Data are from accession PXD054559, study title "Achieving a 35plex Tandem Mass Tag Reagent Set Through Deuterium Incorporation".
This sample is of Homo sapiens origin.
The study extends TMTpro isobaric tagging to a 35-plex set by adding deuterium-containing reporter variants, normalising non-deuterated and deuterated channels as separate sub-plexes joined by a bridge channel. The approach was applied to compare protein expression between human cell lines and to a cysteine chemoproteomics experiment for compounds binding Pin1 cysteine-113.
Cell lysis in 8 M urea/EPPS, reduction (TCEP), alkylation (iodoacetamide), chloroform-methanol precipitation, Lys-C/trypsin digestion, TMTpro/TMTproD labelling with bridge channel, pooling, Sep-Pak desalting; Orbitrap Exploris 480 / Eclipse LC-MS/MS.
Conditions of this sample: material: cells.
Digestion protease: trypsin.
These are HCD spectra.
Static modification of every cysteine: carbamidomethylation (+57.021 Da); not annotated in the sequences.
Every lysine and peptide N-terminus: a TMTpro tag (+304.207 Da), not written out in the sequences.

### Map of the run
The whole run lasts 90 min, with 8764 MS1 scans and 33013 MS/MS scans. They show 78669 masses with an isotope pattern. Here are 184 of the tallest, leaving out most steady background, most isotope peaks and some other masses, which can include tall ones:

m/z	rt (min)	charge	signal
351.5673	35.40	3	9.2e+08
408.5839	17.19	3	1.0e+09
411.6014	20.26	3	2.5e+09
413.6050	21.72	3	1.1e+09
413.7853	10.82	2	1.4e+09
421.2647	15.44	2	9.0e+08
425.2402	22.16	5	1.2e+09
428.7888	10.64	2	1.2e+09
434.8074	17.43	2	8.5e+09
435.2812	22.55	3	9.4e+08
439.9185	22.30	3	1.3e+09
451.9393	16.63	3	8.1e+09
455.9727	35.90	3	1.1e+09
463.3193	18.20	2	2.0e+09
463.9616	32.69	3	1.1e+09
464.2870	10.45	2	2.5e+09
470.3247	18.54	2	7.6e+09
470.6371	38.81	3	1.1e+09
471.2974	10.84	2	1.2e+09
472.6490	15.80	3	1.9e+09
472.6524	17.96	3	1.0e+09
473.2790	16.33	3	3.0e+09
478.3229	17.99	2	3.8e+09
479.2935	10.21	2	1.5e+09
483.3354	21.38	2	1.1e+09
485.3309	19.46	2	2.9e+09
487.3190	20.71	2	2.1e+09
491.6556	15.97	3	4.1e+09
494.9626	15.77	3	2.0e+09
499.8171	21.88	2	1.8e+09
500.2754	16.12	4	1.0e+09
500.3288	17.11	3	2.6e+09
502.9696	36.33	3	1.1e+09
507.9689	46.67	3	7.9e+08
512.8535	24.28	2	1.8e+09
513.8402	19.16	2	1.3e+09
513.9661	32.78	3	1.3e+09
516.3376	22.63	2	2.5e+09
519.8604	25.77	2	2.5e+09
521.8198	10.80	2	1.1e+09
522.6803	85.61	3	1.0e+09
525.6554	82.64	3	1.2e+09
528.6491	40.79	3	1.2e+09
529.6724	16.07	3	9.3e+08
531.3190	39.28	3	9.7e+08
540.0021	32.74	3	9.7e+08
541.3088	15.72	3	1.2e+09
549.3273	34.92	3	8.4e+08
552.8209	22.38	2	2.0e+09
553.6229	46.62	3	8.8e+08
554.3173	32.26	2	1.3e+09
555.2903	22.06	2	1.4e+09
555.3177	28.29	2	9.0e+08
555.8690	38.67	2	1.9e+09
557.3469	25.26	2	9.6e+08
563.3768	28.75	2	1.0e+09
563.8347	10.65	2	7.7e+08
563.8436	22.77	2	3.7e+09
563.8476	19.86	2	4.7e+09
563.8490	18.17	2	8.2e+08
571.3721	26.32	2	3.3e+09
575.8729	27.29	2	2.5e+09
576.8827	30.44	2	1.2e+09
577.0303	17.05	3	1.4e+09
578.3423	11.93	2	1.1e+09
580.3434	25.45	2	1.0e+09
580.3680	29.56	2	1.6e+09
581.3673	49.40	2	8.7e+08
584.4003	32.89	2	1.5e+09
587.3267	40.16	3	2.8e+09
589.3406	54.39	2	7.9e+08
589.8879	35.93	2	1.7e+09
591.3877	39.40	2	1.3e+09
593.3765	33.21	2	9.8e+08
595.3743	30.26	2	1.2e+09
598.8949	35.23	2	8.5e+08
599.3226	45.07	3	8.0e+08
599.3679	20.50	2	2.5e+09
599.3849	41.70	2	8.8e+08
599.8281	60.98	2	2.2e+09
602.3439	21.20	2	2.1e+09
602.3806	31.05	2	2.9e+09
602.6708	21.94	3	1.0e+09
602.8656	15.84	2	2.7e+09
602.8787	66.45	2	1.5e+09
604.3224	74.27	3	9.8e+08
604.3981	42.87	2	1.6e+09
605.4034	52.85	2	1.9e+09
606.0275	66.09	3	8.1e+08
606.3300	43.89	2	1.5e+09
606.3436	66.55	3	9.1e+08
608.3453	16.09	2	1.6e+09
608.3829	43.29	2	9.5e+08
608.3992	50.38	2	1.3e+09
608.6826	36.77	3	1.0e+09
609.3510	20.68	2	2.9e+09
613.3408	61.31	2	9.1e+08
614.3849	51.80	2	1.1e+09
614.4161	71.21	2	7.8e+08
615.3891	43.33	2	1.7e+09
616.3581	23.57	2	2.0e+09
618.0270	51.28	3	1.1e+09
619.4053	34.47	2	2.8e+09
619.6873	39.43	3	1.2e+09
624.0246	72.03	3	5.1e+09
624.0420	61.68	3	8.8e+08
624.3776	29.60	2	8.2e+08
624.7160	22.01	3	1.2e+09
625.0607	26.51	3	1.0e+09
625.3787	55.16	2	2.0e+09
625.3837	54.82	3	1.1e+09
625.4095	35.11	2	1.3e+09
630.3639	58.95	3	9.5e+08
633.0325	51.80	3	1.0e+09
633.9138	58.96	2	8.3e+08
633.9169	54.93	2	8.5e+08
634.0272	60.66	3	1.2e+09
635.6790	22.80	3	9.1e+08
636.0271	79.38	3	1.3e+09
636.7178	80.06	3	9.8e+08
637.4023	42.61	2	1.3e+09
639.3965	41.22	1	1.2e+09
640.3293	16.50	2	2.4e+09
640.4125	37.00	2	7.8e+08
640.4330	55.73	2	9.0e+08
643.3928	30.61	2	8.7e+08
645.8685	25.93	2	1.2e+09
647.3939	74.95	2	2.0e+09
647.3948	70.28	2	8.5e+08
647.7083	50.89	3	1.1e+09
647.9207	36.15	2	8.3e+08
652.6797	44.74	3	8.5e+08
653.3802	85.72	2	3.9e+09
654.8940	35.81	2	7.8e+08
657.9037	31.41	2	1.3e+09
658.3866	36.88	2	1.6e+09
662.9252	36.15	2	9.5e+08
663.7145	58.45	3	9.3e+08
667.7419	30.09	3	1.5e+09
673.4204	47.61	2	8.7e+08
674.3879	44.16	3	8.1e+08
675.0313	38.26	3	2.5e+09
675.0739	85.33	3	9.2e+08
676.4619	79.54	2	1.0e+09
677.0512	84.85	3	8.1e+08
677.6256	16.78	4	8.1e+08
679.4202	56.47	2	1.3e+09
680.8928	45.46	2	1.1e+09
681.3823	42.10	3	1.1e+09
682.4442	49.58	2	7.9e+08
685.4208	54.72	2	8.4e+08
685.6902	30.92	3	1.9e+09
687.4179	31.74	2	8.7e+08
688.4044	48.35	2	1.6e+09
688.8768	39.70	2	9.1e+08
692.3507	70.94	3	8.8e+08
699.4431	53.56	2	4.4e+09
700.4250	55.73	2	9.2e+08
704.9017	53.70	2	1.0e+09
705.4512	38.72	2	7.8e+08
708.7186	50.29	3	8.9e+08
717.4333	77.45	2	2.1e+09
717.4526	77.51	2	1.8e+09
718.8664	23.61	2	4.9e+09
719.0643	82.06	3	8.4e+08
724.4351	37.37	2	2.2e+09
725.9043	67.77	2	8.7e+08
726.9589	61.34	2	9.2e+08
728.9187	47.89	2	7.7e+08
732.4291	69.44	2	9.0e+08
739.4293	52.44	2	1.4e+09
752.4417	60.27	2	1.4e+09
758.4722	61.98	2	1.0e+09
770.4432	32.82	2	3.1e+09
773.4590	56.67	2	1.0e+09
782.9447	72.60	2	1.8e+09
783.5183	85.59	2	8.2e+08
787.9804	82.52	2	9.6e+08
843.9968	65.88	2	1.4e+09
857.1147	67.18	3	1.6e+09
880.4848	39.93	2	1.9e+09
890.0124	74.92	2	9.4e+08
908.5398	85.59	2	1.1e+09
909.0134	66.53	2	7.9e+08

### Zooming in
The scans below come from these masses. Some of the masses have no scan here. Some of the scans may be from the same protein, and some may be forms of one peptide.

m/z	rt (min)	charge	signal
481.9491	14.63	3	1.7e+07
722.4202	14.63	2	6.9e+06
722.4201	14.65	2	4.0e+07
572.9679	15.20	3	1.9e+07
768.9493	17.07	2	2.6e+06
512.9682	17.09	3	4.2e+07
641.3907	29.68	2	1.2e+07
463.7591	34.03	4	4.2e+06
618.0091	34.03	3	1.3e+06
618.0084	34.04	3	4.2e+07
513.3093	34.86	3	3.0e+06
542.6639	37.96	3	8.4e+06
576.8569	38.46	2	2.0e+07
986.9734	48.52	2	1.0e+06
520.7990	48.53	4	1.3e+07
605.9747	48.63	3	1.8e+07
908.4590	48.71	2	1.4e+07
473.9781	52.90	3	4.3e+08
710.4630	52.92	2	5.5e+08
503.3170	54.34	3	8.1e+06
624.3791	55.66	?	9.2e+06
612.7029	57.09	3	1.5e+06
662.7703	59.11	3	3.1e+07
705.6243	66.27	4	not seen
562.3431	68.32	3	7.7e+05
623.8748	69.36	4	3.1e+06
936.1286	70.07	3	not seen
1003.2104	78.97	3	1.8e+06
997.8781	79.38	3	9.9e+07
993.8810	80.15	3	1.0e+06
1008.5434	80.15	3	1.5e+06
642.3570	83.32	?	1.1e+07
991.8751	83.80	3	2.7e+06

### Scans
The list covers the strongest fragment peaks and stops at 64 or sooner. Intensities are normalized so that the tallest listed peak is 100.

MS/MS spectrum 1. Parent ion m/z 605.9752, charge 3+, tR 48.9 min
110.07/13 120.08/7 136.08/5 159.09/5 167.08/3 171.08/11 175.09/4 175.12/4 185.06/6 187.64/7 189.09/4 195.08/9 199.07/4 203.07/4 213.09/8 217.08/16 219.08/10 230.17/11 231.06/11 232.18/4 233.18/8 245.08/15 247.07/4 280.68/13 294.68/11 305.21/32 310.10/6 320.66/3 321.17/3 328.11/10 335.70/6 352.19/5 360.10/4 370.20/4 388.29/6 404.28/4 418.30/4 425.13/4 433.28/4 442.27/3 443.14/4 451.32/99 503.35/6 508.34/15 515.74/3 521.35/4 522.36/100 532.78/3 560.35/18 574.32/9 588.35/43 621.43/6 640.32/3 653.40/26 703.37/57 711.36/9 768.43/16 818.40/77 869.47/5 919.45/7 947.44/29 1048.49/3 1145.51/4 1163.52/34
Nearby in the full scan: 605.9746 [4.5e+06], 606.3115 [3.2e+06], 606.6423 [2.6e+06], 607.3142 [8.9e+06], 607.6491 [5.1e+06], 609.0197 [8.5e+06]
Suggested sequence: PWDDETDMAK (near certain)
Ion assignments:
y1 451.32
y2 522.36
y3 653.40
y4 768.43
y5 869.47
b2 588.35
b3 703.37
b4 818.40
b5 947.44
b6 1048.49
b7 1163.52
b7-H2O 1145.51
a2 560.35
a5 919.45
int. TD-CO 189.09
int. TD-H2O 199.07
int. DD-CO 203.07
int. TD 217.08
int. DM-CO 219.08
int. DD 231.06
int. DE 245.08
int. DM 247.07
int. DDE 360.10
immonium W 159.09
cleaved tag 305.21

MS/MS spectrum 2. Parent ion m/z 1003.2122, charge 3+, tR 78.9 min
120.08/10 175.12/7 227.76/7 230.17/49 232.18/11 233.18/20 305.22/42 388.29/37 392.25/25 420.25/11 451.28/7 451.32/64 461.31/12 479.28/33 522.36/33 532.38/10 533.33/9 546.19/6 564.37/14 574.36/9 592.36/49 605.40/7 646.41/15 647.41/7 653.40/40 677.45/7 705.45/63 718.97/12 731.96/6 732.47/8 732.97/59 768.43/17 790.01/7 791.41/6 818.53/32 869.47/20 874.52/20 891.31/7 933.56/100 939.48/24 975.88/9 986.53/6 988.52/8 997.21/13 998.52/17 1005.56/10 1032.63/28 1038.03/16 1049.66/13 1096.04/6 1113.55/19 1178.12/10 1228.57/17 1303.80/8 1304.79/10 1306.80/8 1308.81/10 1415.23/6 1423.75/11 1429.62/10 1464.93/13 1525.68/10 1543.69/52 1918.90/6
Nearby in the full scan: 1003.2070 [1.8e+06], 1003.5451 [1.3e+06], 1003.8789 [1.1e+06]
Relative to scan 1, this peptide measures about 1191.71 Da heavier. The peaks in common include that scan's y1, y2, y3, y4 and y5.
Suggested sequence: SSILLDVKPW(+31.99)DDETDMAK (very likely)
Ion assignments:
y1 451.32
y2 522.36
y3 653.40
y4 768.43
y5 869.47
y6 998.52
y7 1113.55
y8 1228.57
y10 1543.69
y12++ 1038.03
b1 392.25
b2 479.28
b3 592.36
b4 705.45
b5 818.53
b6 933.56
b7 1032.63
b8 1464.93
b8++ 732.97
b12++ 1005.56
b15++ 1178.12
y9-NH3 1429.62
y10-H2O 1525.68
b3-H2O 574.36
a2 451.28
a3 564.37
a4 677.45
precursor-H2O+++ 997.21
int. VK 532.38
int. PW(+31.99)DD 546.19
int. DVK 647.41
cleaved tag 305.22

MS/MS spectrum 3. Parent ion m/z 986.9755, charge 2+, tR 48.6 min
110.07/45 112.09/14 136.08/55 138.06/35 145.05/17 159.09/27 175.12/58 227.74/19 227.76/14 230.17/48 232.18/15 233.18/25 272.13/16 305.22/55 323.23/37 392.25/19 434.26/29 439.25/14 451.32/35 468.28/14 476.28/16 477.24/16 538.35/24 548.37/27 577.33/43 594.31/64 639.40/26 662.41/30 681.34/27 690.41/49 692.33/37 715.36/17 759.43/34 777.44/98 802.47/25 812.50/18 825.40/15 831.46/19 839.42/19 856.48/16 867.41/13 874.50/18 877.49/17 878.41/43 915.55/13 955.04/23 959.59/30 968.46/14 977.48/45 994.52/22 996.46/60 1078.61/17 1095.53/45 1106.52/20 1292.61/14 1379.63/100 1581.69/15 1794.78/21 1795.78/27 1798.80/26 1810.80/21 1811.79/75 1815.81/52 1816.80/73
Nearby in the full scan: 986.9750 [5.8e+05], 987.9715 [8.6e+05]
Suggested sequence: SSDSWEVWGSASTNR (near certain)
Ion assignments:
y1 175.12
y4 477.24
y7 692.33
y8 878.41
y9 977.48
y10 1106.52
y11 1292.61
y12 1379.63
y14 1581.69
b1 392.25
b3 594.31
b4 681.34
b5 867.41
b6 996.46
b7 1095.53
b14 1798.80
y2-NH3 272.13
a5 839.42
a6 968.46
immonium R-NH3 112.09
immonium W 159.09
cleaved tag 305.22

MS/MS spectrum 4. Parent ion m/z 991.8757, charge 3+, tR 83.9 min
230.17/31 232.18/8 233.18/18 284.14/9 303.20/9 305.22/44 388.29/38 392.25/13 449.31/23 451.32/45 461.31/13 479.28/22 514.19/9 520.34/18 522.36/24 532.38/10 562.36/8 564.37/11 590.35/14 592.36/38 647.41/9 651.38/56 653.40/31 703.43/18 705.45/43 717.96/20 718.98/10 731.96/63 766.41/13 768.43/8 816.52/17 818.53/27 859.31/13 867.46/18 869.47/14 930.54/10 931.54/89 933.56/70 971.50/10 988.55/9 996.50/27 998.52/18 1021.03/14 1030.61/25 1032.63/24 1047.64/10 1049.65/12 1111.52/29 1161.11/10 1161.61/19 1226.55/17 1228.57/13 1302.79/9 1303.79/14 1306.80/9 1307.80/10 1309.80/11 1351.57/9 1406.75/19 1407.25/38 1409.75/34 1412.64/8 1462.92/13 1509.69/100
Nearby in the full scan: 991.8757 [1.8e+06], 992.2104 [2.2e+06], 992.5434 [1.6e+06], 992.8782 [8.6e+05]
Compared with scan 2, this peptide measures about 34.01 Da lighter. The peaks in common include that scan's b2, b3, b4, b5, b6, b7, y1 and y2. Moved by the same mass, divided by the ion's charge: scan 2's y10 to 1509.69, y12++ to 1021.03.
Suggested sequence: SSILLDVKPWDDETD(-18.01)M(+15.99)AK (likely) / SSILLDVKPWDDET(-18.01)DM(+15.99)AK (long shot)
The doubt is over which residue is modified.
Ion assignments for the first candidate:
y1 451.32
y2 522.36
y4 766.41
y5 867.46
y6 996.50
y7 1111.52
y8 1226.55
y9 1412.64
y10 1509.69
y11++ 971.50
y12++ 1021.03
b1 392.25
b2 479.28
b3 592.36
b4 705.45
b5 818.53
b6 933.56
b7 1032.63
y3-H2O 651.38
a3 564.37
int. PWDD 514.19
int. DVK 647.41
cleaved tag 305.22

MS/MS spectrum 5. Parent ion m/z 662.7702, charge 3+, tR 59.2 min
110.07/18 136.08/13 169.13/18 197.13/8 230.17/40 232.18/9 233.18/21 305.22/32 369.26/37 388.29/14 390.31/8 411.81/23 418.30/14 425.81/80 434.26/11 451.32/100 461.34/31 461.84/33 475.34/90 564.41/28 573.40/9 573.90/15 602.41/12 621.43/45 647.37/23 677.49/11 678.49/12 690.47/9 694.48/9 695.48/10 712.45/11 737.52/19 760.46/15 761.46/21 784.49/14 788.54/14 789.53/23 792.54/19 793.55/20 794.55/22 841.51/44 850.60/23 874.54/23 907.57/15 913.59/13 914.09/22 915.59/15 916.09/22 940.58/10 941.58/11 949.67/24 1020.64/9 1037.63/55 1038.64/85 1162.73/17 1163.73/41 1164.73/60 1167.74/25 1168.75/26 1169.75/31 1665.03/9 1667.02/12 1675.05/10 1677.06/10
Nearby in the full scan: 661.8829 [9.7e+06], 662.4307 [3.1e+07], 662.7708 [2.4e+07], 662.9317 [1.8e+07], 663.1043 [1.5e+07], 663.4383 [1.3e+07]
Suggested sequence: KLVPVGYGIK (near certain)
Ion assignments:
y1 451.32
y2 564.41
y3 621.43
y4 784.49
y5 841.51
y6 940.58
y7 1037.63
b1 737.52
b1++ 369.26
b2 850.60
b2++ 425.81
b3 949.67
b3++ 475.34
b5++ 573.40
immonium Y 136.08
cleaved tag 305.22
y6 13C 941.58

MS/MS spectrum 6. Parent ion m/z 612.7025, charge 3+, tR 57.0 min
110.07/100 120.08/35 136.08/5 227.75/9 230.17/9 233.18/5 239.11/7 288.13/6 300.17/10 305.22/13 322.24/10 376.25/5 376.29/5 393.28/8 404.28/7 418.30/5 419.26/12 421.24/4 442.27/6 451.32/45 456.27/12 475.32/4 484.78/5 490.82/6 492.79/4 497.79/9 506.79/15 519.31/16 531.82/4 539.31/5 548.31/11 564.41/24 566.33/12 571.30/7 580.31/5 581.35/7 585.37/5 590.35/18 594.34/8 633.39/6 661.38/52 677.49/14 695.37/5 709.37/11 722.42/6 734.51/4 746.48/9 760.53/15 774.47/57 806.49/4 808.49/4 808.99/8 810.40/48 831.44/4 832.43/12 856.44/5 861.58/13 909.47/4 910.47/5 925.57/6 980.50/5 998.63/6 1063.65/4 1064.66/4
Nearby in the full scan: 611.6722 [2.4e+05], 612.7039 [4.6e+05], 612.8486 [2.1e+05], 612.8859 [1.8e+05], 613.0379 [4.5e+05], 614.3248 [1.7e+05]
Suggested sequence: VDAALHTM(+15.99)LLK (near certain)
Ion assignments:
y1 451.32
y2 564.41
y3 677.49
y5 925.57
y6++ 531.82
b1 404.28
b2 519.31
b3 590.35
b4 661.38
b5 774.47
b6++ 456.27
b7++ 506.79
b8++ 580.31
y4-CH4SO 760.53
y5-CH4SO 861.58
y6-CH4SO 998.63
b7-H2O++ 497.79
b8-H2O++ 571.30
a1 376.29
a4 633.39
a5 746.48
int. HT 239.11
immonium H 110.07
cleaved tag 305.22

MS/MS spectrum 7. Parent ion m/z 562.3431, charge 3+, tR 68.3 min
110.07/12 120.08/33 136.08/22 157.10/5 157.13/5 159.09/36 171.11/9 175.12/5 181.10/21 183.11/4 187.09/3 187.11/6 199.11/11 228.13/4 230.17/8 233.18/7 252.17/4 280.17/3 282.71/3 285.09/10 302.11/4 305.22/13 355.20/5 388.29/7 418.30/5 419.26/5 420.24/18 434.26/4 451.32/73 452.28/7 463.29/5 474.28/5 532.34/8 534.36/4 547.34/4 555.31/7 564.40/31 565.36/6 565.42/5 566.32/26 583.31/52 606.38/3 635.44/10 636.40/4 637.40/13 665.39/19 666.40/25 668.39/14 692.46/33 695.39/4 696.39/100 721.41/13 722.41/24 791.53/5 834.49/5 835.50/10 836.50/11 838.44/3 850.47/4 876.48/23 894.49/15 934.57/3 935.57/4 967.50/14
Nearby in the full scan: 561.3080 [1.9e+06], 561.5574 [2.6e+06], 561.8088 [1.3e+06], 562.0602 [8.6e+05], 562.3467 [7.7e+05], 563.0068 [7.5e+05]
Suggested sequence: DYLPTVGALK (near certain)
Ion assignments:
y1 451.32
y2 564.40
y2++ 282.71
y3 635.44
y4 692.46
y5 791.53
b1 420.24
b2 583.31
b3 696.39
b5 894.49
b5-H2O 876.48
a2 555.31
a3 668.39
int. VG 157.10
int. PT-CO 171.11
int. PT-H2O 181.10
int. PT 199.11
int. VGA 228.13
int. PTVG 355.20
immonium Y 136.08
cleaved tag 305.22

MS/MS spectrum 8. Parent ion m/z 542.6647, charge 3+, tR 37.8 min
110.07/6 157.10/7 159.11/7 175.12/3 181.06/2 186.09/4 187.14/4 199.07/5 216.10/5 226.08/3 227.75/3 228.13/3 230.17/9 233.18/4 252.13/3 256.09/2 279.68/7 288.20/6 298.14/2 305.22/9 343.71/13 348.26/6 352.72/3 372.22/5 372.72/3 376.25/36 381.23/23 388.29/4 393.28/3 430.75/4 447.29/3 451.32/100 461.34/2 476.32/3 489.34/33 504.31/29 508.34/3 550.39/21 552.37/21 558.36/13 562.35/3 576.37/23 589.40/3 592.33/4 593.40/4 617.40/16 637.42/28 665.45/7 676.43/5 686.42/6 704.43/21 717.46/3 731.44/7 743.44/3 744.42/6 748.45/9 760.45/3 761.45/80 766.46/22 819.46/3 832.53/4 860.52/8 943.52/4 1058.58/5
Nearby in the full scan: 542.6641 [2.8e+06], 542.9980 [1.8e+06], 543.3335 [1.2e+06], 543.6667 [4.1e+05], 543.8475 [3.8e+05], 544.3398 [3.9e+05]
Suggested sequence: ALSQGVESVK (near certain)
Ion assignments:
y1 451.32
y2 550.39
y3 637.42
y4 766.46
b1 376.25
b2 489.34
b3 576.37
b4 704.43
b5 761.45
b6 860.52
y4-H2O 748.45
b3-H2O 558.36
b4-H2O 686.42
b5-H2O 743.44
b5-NH3 744.42
b8-H2O 1058.58
a1 348.26
a2 461.34
a4 676.43
a6 832.53
int. GV 157.10
int. QG 186.09
int. SQ 216.10
cleaved tag 305.22

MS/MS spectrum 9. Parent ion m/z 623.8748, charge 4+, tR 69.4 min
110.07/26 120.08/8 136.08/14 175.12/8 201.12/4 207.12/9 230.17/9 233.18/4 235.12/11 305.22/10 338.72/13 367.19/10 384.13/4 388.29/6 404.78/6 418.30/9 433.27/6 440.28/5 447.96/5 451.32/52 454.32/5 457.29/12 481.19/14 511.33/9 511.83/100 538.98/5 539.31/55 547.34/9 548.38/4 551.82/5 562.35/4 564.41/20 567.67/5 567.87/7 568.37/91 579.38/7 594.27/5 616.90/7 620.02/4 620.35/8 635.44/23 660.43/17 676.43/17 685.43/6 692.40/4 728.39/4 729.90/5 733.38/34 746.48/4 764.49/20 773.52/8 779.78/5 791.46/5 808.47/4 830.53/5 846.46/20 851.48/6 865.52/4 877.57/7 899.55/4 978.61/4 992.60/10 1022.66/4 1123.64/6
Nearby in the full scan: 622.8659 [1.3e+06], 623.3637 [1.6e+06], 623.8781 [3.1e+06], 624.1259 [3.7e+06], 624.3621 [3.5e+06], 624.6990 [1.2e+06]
Suggested sequence: KAVDIPHMDIEALK (near certain)
Ion assignments:
y1 451.32
y2 564.41
y3 635.44
y4 764.49
y5 877.57
y6 992.60
y7 1123.64
b2++ 404.78
b3++ 454.32
b4 1022.66
b4++ 511.83
b5++ 568.37
b6++ 616.90
b7++ 685.43
b7+++ 457.29
b9++ 808.47
b9+++ 539.31
b11+++ 620.02
y4-H2O 746.48
b7-H2O++ 676.43
int. PH-CO 207.12
int. PH 235.12
int. HMD 384.13
int. PHMD 481.19
int. PHMDI 594.27
immonium H 110.07
cleaved tag 305.22
b11+++ 13C 620.35

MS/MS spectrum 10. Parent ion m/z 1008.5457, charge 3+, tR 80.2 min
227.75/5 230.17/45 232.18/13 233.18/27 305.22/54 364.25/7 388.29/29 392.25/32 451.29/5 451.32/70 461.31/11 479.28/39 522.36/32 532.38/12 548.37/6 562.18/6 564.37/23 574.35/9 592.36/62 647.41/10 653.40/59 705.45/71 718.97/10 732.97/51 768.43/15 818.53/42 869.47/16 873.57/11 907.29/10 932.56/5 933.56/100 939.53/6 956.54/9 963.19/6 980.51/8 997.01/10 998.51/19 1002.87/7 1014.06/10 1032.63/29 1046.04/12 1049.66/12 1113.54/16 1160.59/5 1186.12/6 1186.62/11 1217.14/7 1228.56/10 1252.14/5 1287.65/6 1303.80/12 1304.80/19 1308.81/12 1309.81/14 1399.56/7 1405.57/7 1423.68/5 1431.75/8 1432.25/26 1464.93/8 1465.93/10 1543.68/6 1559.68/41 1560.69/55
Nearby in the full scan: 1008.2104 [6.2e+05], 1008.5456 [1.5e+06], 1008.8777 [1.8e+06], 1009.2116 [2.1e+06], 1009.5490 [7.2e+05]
Relative to scan 2, this peptide measures about 16.00 Da heavier. Recurring here: scan 2's y1, y2, y3, y4, y5, y6, y7 and y8. Shifted by that mass, divided by the ion's charge: scan 2's b15++ to 1186.12, y10 to 1559.68, y12++ to 1046.04.
Suggested sequence: SSILLDVKP(+15.99)W(+31.99)DDETDMAK (very likely)
Ion assignments:
y1 451.32
y2 522.36
y3 653.40
y4 768.43
y5 869.47
y6 998.51
y7 1113.54
y8 1228.56
y10 1559.68
y12++ 1046.04
b1 392.25
b2 479.28
b3 592.36
b4 705.45
b5 818.53
b6 933.56
b7 1032.63
b8 1464.93
b8++ 732.97
b15++ 1186.12
y6-H2O 980.51
b3-H2O 574.35
a1 364.25
a2 451.29
a3 564.37
precursor-NH3+++ 1002.87
int. VK 532.38
int. P(+15.99)W(+31.99)DD 562.18
int. DVK 647.41
cleaved tag 305.22
b15++ 13C 1186.62
b8 13C 1465.93
y10 13C 1560.69

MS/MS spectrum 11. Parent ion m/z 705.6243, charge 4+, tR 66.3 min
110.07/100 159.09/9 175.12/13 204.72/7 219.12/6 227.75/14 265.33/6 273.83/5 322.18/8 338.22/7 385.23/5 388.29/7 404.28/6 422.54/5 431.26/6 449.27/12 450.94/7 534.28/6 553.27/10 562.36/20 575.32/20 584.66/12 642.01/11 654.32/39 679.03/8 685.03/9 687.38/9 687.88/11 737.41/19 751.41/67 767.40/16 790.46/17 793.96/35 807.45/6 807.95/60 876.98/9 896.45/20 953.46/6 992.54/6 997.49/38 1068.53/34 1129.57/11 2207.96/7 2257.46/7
Suggested sequence: GSILDAMRPQQLHATEITSSGFR (near certain)
Ion assignments:
y1 175.12
y2 322.18
y5 553.27
y6 654.32
y7 767.40
y8 896.45
y9 997.49
y10 1068.53
y20++ 1129.57
b2 449.27
b3 562.36
b5 790.46
b7 992.54
b10++ 687.38
b11++ 751.41
b12++ 807.95
b13+++ 584.66
b15+++ 642.01
b16+++ 685.03
b2-H2O 431.26
immonium H 110.07
b10++ 13C 687.88

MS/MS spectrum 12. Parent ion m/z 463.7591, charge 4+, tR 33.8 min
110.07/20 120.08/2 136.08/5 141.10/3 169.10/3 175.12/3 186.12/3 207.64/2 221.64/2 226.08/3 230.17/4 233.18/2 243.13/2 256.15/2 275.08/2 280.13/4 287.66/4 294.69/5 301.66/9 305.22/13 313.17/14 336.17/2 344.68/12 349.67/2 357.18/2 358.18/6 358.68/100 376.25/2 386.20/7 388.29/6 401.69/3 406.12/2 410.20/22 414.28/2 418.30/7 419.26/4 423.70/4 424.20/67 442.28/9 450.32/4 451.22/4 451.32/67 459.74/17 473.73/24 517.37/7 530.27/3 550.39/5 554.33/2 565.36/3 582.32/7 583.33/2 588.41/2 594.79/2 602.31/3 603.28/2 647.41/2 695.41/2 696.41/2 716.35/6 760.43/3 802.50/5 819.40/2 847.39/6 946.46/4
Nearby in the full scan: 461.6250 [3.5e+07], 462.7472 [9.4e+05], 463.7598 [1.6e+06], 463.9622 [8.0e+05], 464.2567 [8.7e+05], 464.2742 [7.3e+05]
Suggested sequence: HCNMVLENVK (near certain)
Ion assignments:
y1 451.32
y2 550.39
b1 442.28
b1++ 221.64
b2 602.31
b2++ 301.66
b3 716.35
b3++ 358.68
b4 847.39
b4++ 424.20
b5 946.46
b5++ 473.73
b6++ 530.27
b7++ 594.79
y3-NH3 647.41
b3-H2O++ 349.67
a1 414.28
a4 819.40
int. LE 243.13
int. CN 275.08
int. LEN 357.18
int. CNM 406.12
immonium H 110.07
cleaved tag 305.22

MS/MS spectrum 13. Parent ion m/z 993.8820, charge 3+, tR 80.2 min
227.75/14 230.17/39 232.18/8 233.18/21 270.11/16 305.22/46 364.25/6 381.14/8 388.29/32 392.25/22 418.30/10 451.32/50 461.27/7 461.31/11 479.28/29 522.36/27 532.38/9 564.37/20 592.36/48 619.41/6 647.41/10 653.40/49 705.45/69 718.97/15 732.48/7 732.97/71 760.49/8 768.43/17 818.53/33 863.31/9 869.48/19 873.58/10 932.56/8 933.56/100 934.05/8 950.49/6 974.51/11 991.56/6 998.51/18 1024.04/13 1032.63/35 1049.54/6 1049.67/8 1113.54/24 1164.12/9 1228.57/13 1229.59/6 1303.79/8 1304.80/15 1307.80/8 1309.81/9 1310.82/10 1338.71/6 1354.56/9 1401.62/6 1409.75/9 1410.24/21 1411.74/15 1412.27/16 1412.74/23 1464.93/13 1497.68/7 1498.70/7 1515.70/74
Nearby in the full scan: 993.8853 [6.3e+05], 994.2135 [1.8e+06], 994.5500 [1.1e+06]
Compared with scan 2, this peptide measures about 27.99 Da lighter. Shared peaks include scan 2's y1, y2, y3, y4, y5, y6, y7 and y8. Moved by the same mass, divided by the ion's charge: that scan's b12++ to 991.56, b15++ to 1164.12, y10 to 1515.70, y12++ to 1024.04.
Suggested sequence: SSILLDVKPW(+3.99)DDETDMAK (very likely)
Ion assignments:
y1 451.32
y2 522.36
y3 653.40
y4 768.43
y5 869.48
y6 998.51
y7 1113.54
y8 1228.57
y10 1515.70
y11++ 974.51
y12++ 1024.04
b1 392.25
b2 479.28
b3 592.36
b4 705.45
b5 818.53
b6 933.56
b7 1032.63
b8 1464.93
b8++ 732.97
b11++ 934.05
b12++ 991.56
b15++ 1164.12
y9-NH3 1401.62
y10-H2O 1497.68
b2-H2O 461.27
a1 364.25
a3 564.37
int. VK 532.38
int. DVK 647.41
int. LDVK 760.49
cleaved tag 305.22

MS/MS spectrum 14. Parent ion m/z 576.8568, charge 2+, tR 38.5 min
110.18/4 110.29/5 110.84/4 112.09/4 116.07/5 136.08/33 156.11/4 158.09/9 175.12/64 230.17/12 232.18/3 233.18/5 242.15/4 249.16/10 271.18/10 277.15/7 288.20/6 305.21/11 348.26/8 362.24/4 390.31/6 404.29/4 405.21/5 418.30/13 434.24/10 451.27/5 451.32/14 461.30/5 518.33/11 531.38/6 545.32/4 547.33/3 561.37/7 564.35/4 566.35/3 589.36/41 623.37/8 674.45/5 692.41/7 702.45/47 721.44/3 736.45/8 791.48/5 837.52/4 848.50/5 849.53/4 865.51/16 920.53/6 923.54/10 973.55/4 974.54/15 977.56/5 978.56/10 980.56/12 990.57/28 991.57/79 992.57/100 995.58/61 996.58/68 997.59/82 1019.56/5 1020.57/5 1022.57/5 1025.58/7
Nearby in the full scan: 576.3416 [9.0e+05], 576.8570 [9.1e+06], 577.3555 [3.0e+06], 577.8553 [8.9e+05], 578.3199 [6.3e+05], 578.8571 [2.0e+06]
Suggested sequence: GVGAIYIR (near certain)
Ion assignments:
y1 175.12
y2 288.20
y3 451.27
y4 564.35
y6 692.41
y7 791.48
b1 362.24
b2 461.30
b3 518.33
b4 589.36
b5 702.45
b6 865.51
y1-NH3 158.09
y2-NH3 271.18
y3-NH3 434.24
y4-NH3 547.33
a4 561.37
a5 674.45
a6 837.52
int. GAI 242.15
int. GAIY 405.21
immonium R-NH3 112.09
immonium Y 136.08
cleaved tag 305.21

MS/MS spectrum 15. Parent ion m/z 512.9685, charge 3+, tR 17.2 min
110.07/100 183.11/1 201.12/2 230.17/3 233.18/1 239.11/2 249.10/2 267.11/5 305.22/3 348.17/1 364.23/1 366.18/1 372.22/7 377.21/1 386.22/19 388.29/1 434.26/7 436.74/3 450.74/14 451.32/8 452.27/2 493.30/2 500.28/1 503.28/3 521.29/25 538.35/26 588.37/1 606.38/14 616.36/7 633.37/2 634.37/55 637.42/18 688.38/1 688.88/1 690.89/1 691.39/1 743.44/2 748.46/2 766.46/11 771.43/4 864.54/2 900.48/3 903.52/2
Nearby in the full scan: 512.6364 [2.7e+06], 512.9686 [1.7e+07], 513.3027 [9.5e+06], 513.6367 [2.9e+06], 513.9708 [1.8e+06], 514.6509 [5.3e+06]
Suggested sequence: ESLHEVSK (near certain)
Ion assignments:
y1 451.32
y2 538.35
y3 637.42
y4 766.46
y5 903.52
y5++ 452.27
b1 434.26
b2 521.29
b3 634.37
b4 771.43
b4++ 386.22
b5 900.48
b5++ 450.74
b6++ 500.28
y4-H2O 748.46
b2-H2O 503.28
b3-H2O 616.36
b4-H2O++ 377.21
a2 493.30
a3 606.38
a4 743.44
int. SL-H2O 183.11
int. SL 201.12
int. HE-CO 239.11
int. HE-H2O 249.10
int. HE 267.11
int. HEV-H2O 348.17
int. HEV 366.18
immonium H 110.07
cleaved tag 305.22

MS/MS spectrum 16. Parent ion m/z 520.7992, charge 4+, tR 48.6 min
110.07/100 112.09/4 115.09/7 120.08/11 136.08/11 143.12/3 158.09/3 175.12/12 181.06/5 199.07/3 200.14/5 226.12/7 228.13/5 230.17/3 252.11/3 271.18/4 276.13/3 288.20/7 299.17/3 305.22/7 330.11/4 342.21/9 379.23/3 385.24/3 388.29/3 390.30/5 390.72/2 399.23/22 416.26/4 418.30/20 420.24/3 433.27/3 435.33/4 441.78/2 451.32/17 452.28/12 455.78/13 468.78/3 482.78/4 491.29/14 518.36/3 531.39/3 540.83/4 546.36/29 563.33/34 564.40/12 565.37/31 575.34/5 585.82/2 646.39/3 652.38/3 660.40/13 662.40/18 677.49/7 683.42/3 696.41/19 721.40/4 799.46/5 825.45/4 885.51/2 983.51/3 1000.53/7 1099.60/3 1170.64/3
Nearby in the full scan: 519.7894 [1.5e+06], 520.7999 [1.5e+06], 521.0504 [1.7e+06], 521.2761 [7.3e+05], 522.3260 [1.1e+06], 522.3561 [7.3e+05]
Suggested sequence: LQHNLAVSNHVFQLR (near certain)
Ion assignments:
y1 175.12
y2 288.20
y3 416.26
y4 563.33
y5 662.40
y6 799.46
y8 1000.53
y9 1099.60
y10 1170.64
y10++ 585.82
b1 418.30
b2 546.36
b3 683.42
b3++ 342.21
b4++ 399.23
b5++ 455.78
b6++ 491.29
b7++ 540.83
y1-NH3 158.09
y2-NH3 271.18
y8-NH3 983.51
b4-NH3++ 390.72
b6-NH3++ 482.78
b8-H2O++ 575.34
a1 390.30
a2 518.36
int. NL-CO 200.14
int. NL 228.13
int. HN 252.11
int. FQ 276.13
int. NLA 299.17
immonium H 110.07
immonium R-NH3 112.09
immonium F 120.08
cleaved tag 305.22

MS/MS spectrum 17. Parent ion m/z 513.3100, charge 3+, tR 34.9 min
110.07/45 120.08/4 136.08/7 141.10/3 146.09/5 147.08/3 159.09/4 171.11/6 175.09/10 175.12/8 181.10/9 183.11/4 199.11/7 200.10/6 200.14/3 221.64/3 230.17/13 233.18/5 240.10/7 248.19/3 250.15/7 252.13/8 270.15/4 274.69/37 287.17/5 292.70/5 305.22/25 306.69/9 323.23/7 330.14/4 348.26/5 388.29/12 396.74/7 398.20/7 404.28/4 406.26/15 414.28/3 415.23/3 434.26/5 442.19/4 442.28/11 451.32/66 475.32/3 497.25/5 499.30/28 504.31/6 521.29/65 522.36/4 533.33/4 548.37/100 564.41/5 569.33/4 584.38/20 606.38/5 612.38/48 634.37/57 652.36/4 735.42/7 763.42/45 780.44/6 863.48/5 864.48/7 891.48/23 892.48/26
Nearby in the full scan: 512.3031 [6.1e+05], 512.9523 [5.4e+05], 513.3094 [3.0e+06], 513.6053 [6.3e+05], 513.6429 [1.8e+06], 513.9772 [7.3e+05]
Suggested sequence: TDLEQVPK (near certain)
Ion assignments:
y1 451.32
y2 548.37
y2++ 274.69
b1 406.26
b2 521.29
b3 634.37
b4 763.42
b5 891.48
a3 606.38
a4 735.42
a5 863.48
cleaved tag 305.22
b5 13C 892.48

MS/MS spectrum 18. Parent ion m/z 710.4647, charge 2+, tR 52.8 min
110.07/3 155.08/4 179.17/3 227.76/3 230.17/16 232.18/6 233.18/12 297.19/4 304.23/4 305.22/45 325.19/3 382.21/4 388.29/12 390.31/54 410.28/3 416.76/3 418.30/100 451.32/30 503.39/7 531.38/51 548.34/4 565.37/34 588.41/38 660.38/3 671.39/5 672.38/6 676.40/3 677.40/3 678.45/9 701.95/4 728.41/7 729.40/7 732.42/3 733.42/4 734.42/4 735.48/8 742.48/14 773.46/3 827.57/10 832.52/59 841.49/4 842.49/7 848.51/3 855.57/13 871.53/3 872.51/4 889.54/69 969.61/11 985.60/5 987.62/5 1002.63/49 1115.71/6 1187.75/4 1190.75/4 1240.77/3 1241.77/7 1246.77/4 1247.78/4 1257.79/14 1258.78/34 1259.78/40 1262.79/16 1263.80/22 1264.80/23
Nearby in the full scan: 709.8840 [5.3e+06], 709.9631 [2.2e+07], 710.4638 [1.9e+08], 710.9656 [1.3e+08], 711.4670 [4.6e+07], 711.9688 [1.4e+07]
Suggested sequence: ILGPGLNK (near certain)
Ion assignments:
y1 451.32
y2 565.37
y3 678.45
y4 735.48
y5 832.52
y5++ 416.76
y6 889.54
y7 1002.63
b1 418.30
b2 531.38
b3 588.41
b5 742.48
b6 855.57
b7 969.61
y2-NH3 548.34
y6-NH3 872.51
y7-NH3 985.60
a1 390.31
a2 503.39
a6 827.57
precursor-NH3++ 701.95
int. GP 155.08
int. LGPG 325.19
int. PGLN 382.21
cleaved tag 305.22

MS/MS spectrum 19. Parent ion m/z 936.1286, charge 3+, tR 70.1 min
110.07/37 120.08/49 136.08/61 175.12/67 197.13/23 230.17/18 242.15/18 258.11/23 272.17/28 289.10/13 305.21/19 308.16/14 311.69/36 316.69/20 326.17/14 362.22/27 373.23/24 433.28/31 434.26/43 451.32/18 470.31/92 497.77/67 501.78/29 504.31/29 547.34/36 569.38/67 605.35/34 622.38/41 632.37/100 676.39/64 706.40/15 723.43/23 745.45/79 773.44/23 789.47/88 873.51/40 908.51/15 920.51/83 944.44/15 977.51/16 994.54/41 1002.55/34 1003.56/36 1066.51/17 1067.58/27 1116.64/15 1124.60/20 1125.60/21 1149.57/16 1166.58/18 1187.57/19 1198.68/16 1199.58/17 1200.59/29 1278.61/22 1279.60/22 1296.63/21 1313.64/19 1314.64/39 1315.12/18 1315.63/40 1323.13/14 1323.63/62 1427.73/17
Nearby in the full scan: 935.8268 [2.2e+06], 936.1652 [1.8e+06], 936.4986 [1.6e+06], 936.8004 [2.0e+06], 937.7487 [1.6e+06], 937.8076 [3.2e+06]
Suggested sequence: ELELMFGCQVEGDAAETPPRPR (very likely)
Ion assignments:
y1 175.12
y2 272.17
y5 622.38
y5++ 311.69
y6 723.43
y6++ 362.22
y9 994.54
y9++ 497.77
y11 1166.58
b1 434.26
b2 547.34
b3 676.39
b4 789.47
b5 920.51
b6 1067.58
b7 1124.60
y5-NH3 605.35
y6-NH3 706.40
y9-NH3 977.51
y11-NH3 1149.57
y12-NH3 1278.61
int. DAA 258.11
int. CQ 289.10
immonium F 120.08
cleaved tag 305.21
b7 13C 1125.60
Looks chimeric with: QAQLQELTYLNGGSENADVPVVR/3 at m/z 935.83, with y4 470.31, b2 504.31, y5 569.38, b3 632.37, b4 745.45, b5 873.51, b6 1002.55, y13 1313.64

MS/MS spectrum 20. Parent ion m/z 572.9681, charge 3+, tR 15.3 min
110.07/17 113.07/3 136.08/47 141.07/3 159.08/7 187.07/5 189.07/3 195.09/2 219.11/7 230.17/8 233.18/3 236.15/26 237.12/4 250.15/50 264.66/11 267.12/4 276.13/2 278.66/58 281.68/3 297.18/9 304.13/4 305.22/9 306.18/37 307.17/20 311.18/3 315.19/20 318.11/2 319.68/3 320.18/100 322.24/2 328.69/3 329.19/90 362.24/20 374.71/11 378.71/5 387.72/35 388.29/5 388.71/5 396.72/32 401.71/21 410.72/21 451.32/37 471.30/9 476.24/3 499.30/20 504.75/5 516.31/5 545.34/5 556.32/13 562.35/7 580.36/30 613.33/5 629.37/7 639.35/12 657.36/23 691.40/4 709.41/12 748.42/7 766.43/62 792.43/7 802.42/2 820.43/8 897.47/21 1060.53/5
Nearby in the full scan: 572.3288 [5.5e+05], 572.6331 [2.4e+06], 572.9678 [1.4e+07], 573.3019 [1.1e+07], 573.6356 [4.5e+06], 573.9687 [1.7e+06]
Suggested sequence: GHGTYMGEEK (near certain)
Ion assignments:
y1 451.32
y2 580.36
y3 709.41
y4 766.43
y5 897.47
y6 1060.53
b1 362.24
b2 499.30
b2++ 250.15
b3 556.32
b3++ 278.66
b4 657.36
b4++ 329.19
b5 820.43
b5++ 410.72
b6++ 476.24
b7++ 504.75
y2-H2O 562.35
y2-H2O++ 281.68
y3-H2O 691.40
y4-H2O 748.42
y4-H2O++ 374.71
b4-H2O 639.35
b4-H2O++ 320.18
b5-H2O 802.42
b5-H2O++ 401.71
a2 471.30
a4 629.37
a5 792.43
int. GT-H2O 141.07
int. GT 159.08
int. GE 187.07
int. MG 189.07
int. HG 195.09
int. MGE 318.11
immonium H 110.07
immonium Y 136.08
cleaved tag 305.22

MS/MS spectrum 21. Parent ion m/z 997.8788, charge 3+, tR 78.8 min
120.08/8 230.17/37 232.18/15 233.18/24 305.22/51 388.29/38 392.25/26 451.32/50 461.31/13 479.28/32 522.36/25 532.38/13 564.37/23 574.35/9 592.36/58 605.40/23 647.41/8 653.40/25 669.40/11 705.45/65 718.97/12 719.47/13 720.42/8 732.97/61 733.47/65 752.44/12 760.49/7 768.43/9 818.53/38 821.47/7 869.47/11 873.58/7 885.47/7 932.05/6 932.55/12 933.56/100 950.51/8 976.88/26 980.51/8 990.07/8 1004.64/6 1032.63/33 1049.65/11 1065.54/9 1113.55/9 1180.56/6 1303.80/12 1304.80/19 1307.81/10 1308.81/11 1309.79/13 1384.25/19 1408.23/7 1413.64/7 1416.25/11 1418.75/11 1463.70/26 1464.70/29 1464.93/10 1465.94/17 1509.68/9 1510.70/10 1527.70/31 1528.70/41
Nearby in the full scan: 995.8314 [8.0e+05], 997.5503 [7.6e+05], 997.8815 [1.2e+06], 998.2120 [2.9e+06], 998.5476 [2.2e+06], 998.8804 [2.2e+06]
Compared with scan 10, this peptide measures about 32.00 Da lighter. The peaks in common include that scan's b4, b5, b6, b7, b8, b8++, y1 and y2. Moved by the same mass: scan 10's y10 to 1527.70.
Suggested sequence: SSILLDVKPWDDETDM(+15.99)AK (toss-up) / SSILLDVKPW(+15.99)DDETDMAK (toss-up) / SSILLDVKP(+15.99)WDDETDMAK (long shot)
The doubt is over which residue is modified.
Ion assignments for the first candidate:
y1 451.32
y2 522.36
y3 669.40
y5 885.47
y10 1527.70
y11++ 980.51
b1 392.25
b2 479.28
b3 592.36
b4 705.45
b5 818.53
b6 933.56
b7 1032.63
b8 1464.93
b8++ 732.97
b11++ 932.05
y3-CH4SO 605.40
y4-CH4SO 720.42
y5-CH4SO 821.47
y6-CH4SO 950.51
y7-CH4SO 1065.54
y8-CH4SO 1180.56
y10-CH4SO 1463.70
y10-H2O 1509.68
b3-H2O 574.35
a3 564.37
a7 1004.64
int. VK 532.38
int. DVK 647.41
int. LDVK 760.49
cleaved tag 305.22
b8++ 13C 733.47
b11++ 13C 932.55
y10-CH4SO 13C 1464.70
b8 13C 1465.94
y10-H2O 13C 1510.70
y10 13C 1528.70

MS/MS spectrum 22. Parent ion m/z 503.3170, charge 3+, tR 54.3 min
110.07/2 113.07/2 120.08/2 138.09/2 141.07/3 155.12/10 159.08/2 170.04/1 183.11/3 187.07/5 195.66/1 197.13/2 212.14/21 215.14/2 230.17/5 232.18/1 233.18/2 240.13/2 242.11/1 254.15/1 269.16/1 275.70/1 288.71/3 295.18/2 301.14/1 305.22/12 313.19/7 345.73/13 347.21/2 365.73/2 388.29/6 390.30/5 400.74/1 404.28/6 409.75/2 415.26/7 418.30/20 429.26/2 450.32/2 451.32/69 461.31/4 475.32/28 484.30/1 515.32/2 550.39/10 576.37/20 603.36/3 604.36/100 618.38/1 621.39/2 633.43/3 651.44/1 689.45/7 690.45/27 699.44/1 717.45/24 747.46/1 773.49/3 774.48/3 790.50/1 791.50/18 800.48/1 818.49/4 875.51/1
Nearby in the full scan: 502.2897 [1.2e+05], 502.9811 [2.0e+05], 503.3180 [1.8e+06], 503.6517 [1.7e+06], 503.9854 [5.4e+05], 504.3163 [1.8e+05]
Suggested sequence: LGELTGT(-18.01)VK (very likely)
Ion assignments:
y1 451.32
y2 550.39
y2++ 275.70
y3 633.43
y4 690.45
y4++ 345.73
y5 791.50
b1 418.30
b2 475.32
b3 604.36
b4 717.45
b5 818.49
b6 875.51
y5-H2O 773.49
b4-H2O 699.44
b5-H2O 800.48
a1 390.30
a3 576.37
a4 689.45
a5 790.50
int. GT(-18.01)-CO 113.07
int. GT(-18.01) 141.07
int. T(-18.01)V-CO 155.12
int. TG 159.08
int. T(-18.01)V 183.11
int. GE 187.07
int. LT-H2O 197.13
int. LT 215.14
int. GT(-18.01)V 240.13
int. TGT(-18.01) 242.11
cleaved tag 305.22

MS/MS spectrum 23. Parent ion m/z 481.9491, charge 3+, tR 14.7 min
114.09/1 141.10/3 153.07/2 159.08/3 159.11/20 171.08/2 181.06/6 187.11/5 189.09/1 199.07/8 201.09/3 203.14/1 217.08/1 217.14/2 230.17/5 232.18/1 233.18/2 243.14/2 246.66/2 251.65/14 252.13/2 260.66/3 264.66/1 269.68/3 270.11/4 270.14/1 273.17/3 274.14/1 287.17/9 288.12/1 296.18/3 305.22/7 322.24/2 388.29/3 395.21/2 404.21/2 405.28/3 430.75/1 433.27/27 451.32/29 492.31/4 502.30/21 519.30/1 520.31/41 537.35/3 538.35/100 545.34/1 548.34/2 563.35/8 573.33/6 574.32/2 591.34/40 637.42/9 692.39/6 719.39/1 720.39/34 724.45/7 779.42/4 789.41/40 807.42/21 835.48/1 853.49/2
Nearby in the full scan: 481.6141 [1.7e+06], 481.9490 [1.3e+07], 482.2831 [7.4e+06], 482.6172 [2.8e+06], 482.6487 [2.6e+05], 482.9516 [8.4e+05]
Suggested sequence: QSAESVSK (near certain)
Ion assignments:
y1 451.32
y2 538.35
y2++ 269.68
y3 637.42
y4 724.45
y5 853.49
b1 433.27
b2 520.31
b3 591.34
b4 720.39
b5 807.42
y5-H2O 835.48
b2-H2O 502.30
b3-H2O 573.33
b5-H2O 789.41
a1 405.28
a2 492.31
a3 563.35
a4 692.39
a5 779.42
int. SA 159.08
int. SV-CO 159.11
int. SV 187.11
int. ES-CO 189.09
int. ES-H2O 199.07
int. AE 201.09
int. ES 217.08
int. SAE-H2O 270.11
int. SVS 274.14
int. SAE 288.12
cleaved tag 305.22

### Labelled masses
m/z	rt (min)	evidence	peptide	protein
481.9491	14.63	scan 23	QSAESVSK	TIMM44
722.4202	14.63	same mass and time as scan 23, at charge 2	QSAESVSK	TIMM44
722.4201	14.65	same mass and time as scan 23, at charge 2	QSAESVSK	TIMM44
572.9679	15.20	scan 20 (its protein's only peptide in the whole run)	GHGTYMGEEK	EXOSC2 (rests on one peptide)
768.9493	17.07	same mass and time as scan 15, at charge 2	ESLHEVSK	TIMM44
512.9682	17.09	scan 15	ESLHEVSK	TIMM44
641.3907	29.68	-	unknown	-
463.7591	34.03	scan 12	HCNMVLENVK	SNRPD2
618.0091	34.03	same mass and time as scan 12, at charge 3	HCNMVLENVK	SNRPD2
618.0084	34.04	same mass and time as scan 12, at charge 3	HCNMVLENVK	SNRPD2
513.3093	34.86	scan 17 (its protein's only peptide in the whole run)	TDLEQVPK	VPS54 (rests on one peptide)
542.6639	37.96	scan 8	ALSQGVESVK	TIMM44
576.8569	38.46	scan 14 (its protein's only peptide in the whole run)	GVGAIYIR	NFS1 (rests on one peptide)
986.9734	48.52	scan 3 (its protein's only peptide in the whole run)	SSDSWEVWGSASTNR	ARFGAP1 (rests on one peptide)
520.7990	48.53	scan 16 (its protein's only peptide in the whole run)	LQHNLAVSNHVFQLR	ZMIZ2 (rests on one peptide)
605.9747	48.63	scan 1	PWDDETDMAK	EEF1B2
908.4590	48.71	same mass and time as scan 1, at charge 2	PWDDETDMAK	EEF1B2
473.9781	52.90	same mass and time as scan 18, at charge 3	ILGPGLNK	RPL10A
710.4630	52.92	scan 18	ILGPGLNK	RPL10A
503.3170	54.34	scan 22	LGELTGT(-18.01)VK	TIMM44
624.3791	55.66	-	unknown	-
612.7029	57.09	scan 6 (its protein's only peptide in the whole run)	VDAALHTM(+15.99)LLK	NAA35 (rests on one peptide)
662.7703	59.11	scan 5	KLVPVGYGIK	EEF1B2
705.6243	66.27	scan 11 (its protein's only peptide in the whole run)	GSILDAMRPQQLHATEITSSGFR	VWA1 (rests on one peptide)
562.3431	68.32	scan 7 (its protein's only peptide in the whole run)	DYLPTVGALK	MTBP (rests on one peptide)
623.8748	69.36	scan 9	KAVDIPHMDIEALK	RPL10A
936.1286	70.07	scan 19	ELELMFGCQVEGDAAETPPRPR	MAP2K1
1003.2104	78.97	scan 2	SSILLDVKPW(+31.99)DDETDMAK	EEF1B2
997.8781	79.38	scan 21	SSILLDVKPWDDETDM(+15.99)AK (site uncertain)	EEF1B2
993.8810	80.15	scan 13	SSILLDVKPW(+3.99)DDETDMAK	EEF1B2
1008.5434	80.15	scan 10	SSILLDVKP(+15.99)W(+31.99)DDETDMAK	EEF1B2
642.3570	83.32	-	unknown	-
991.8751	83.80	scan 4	SSILLDVKPWDDETD(-18.01)M(+15.99)AK (site uncertain)	EEF1B2

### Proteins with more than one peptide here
- Scans 1, 2, 4, 5, 10, 13 and 21: 3 peptides of Elongation factor 1-beta (EEF1B2, P24534). These scans cover residues 140-157 and 176-185 of its 225 residues.
- Scans 8, 15, 22 and 23: 4 peptides of Mitochondrial import inner membrane translocase subunit TIM44 (TIMM44, O43615). These scans cover residues 122-138, 158-165 and 178-187 of its 452 residues.
- Scans 9 and 18: 2 peptides of Large ribosomal subunit protein uL1 (RPL10A, P62906). These scans cover residues 78-91 and 123-130 of its 217 residues.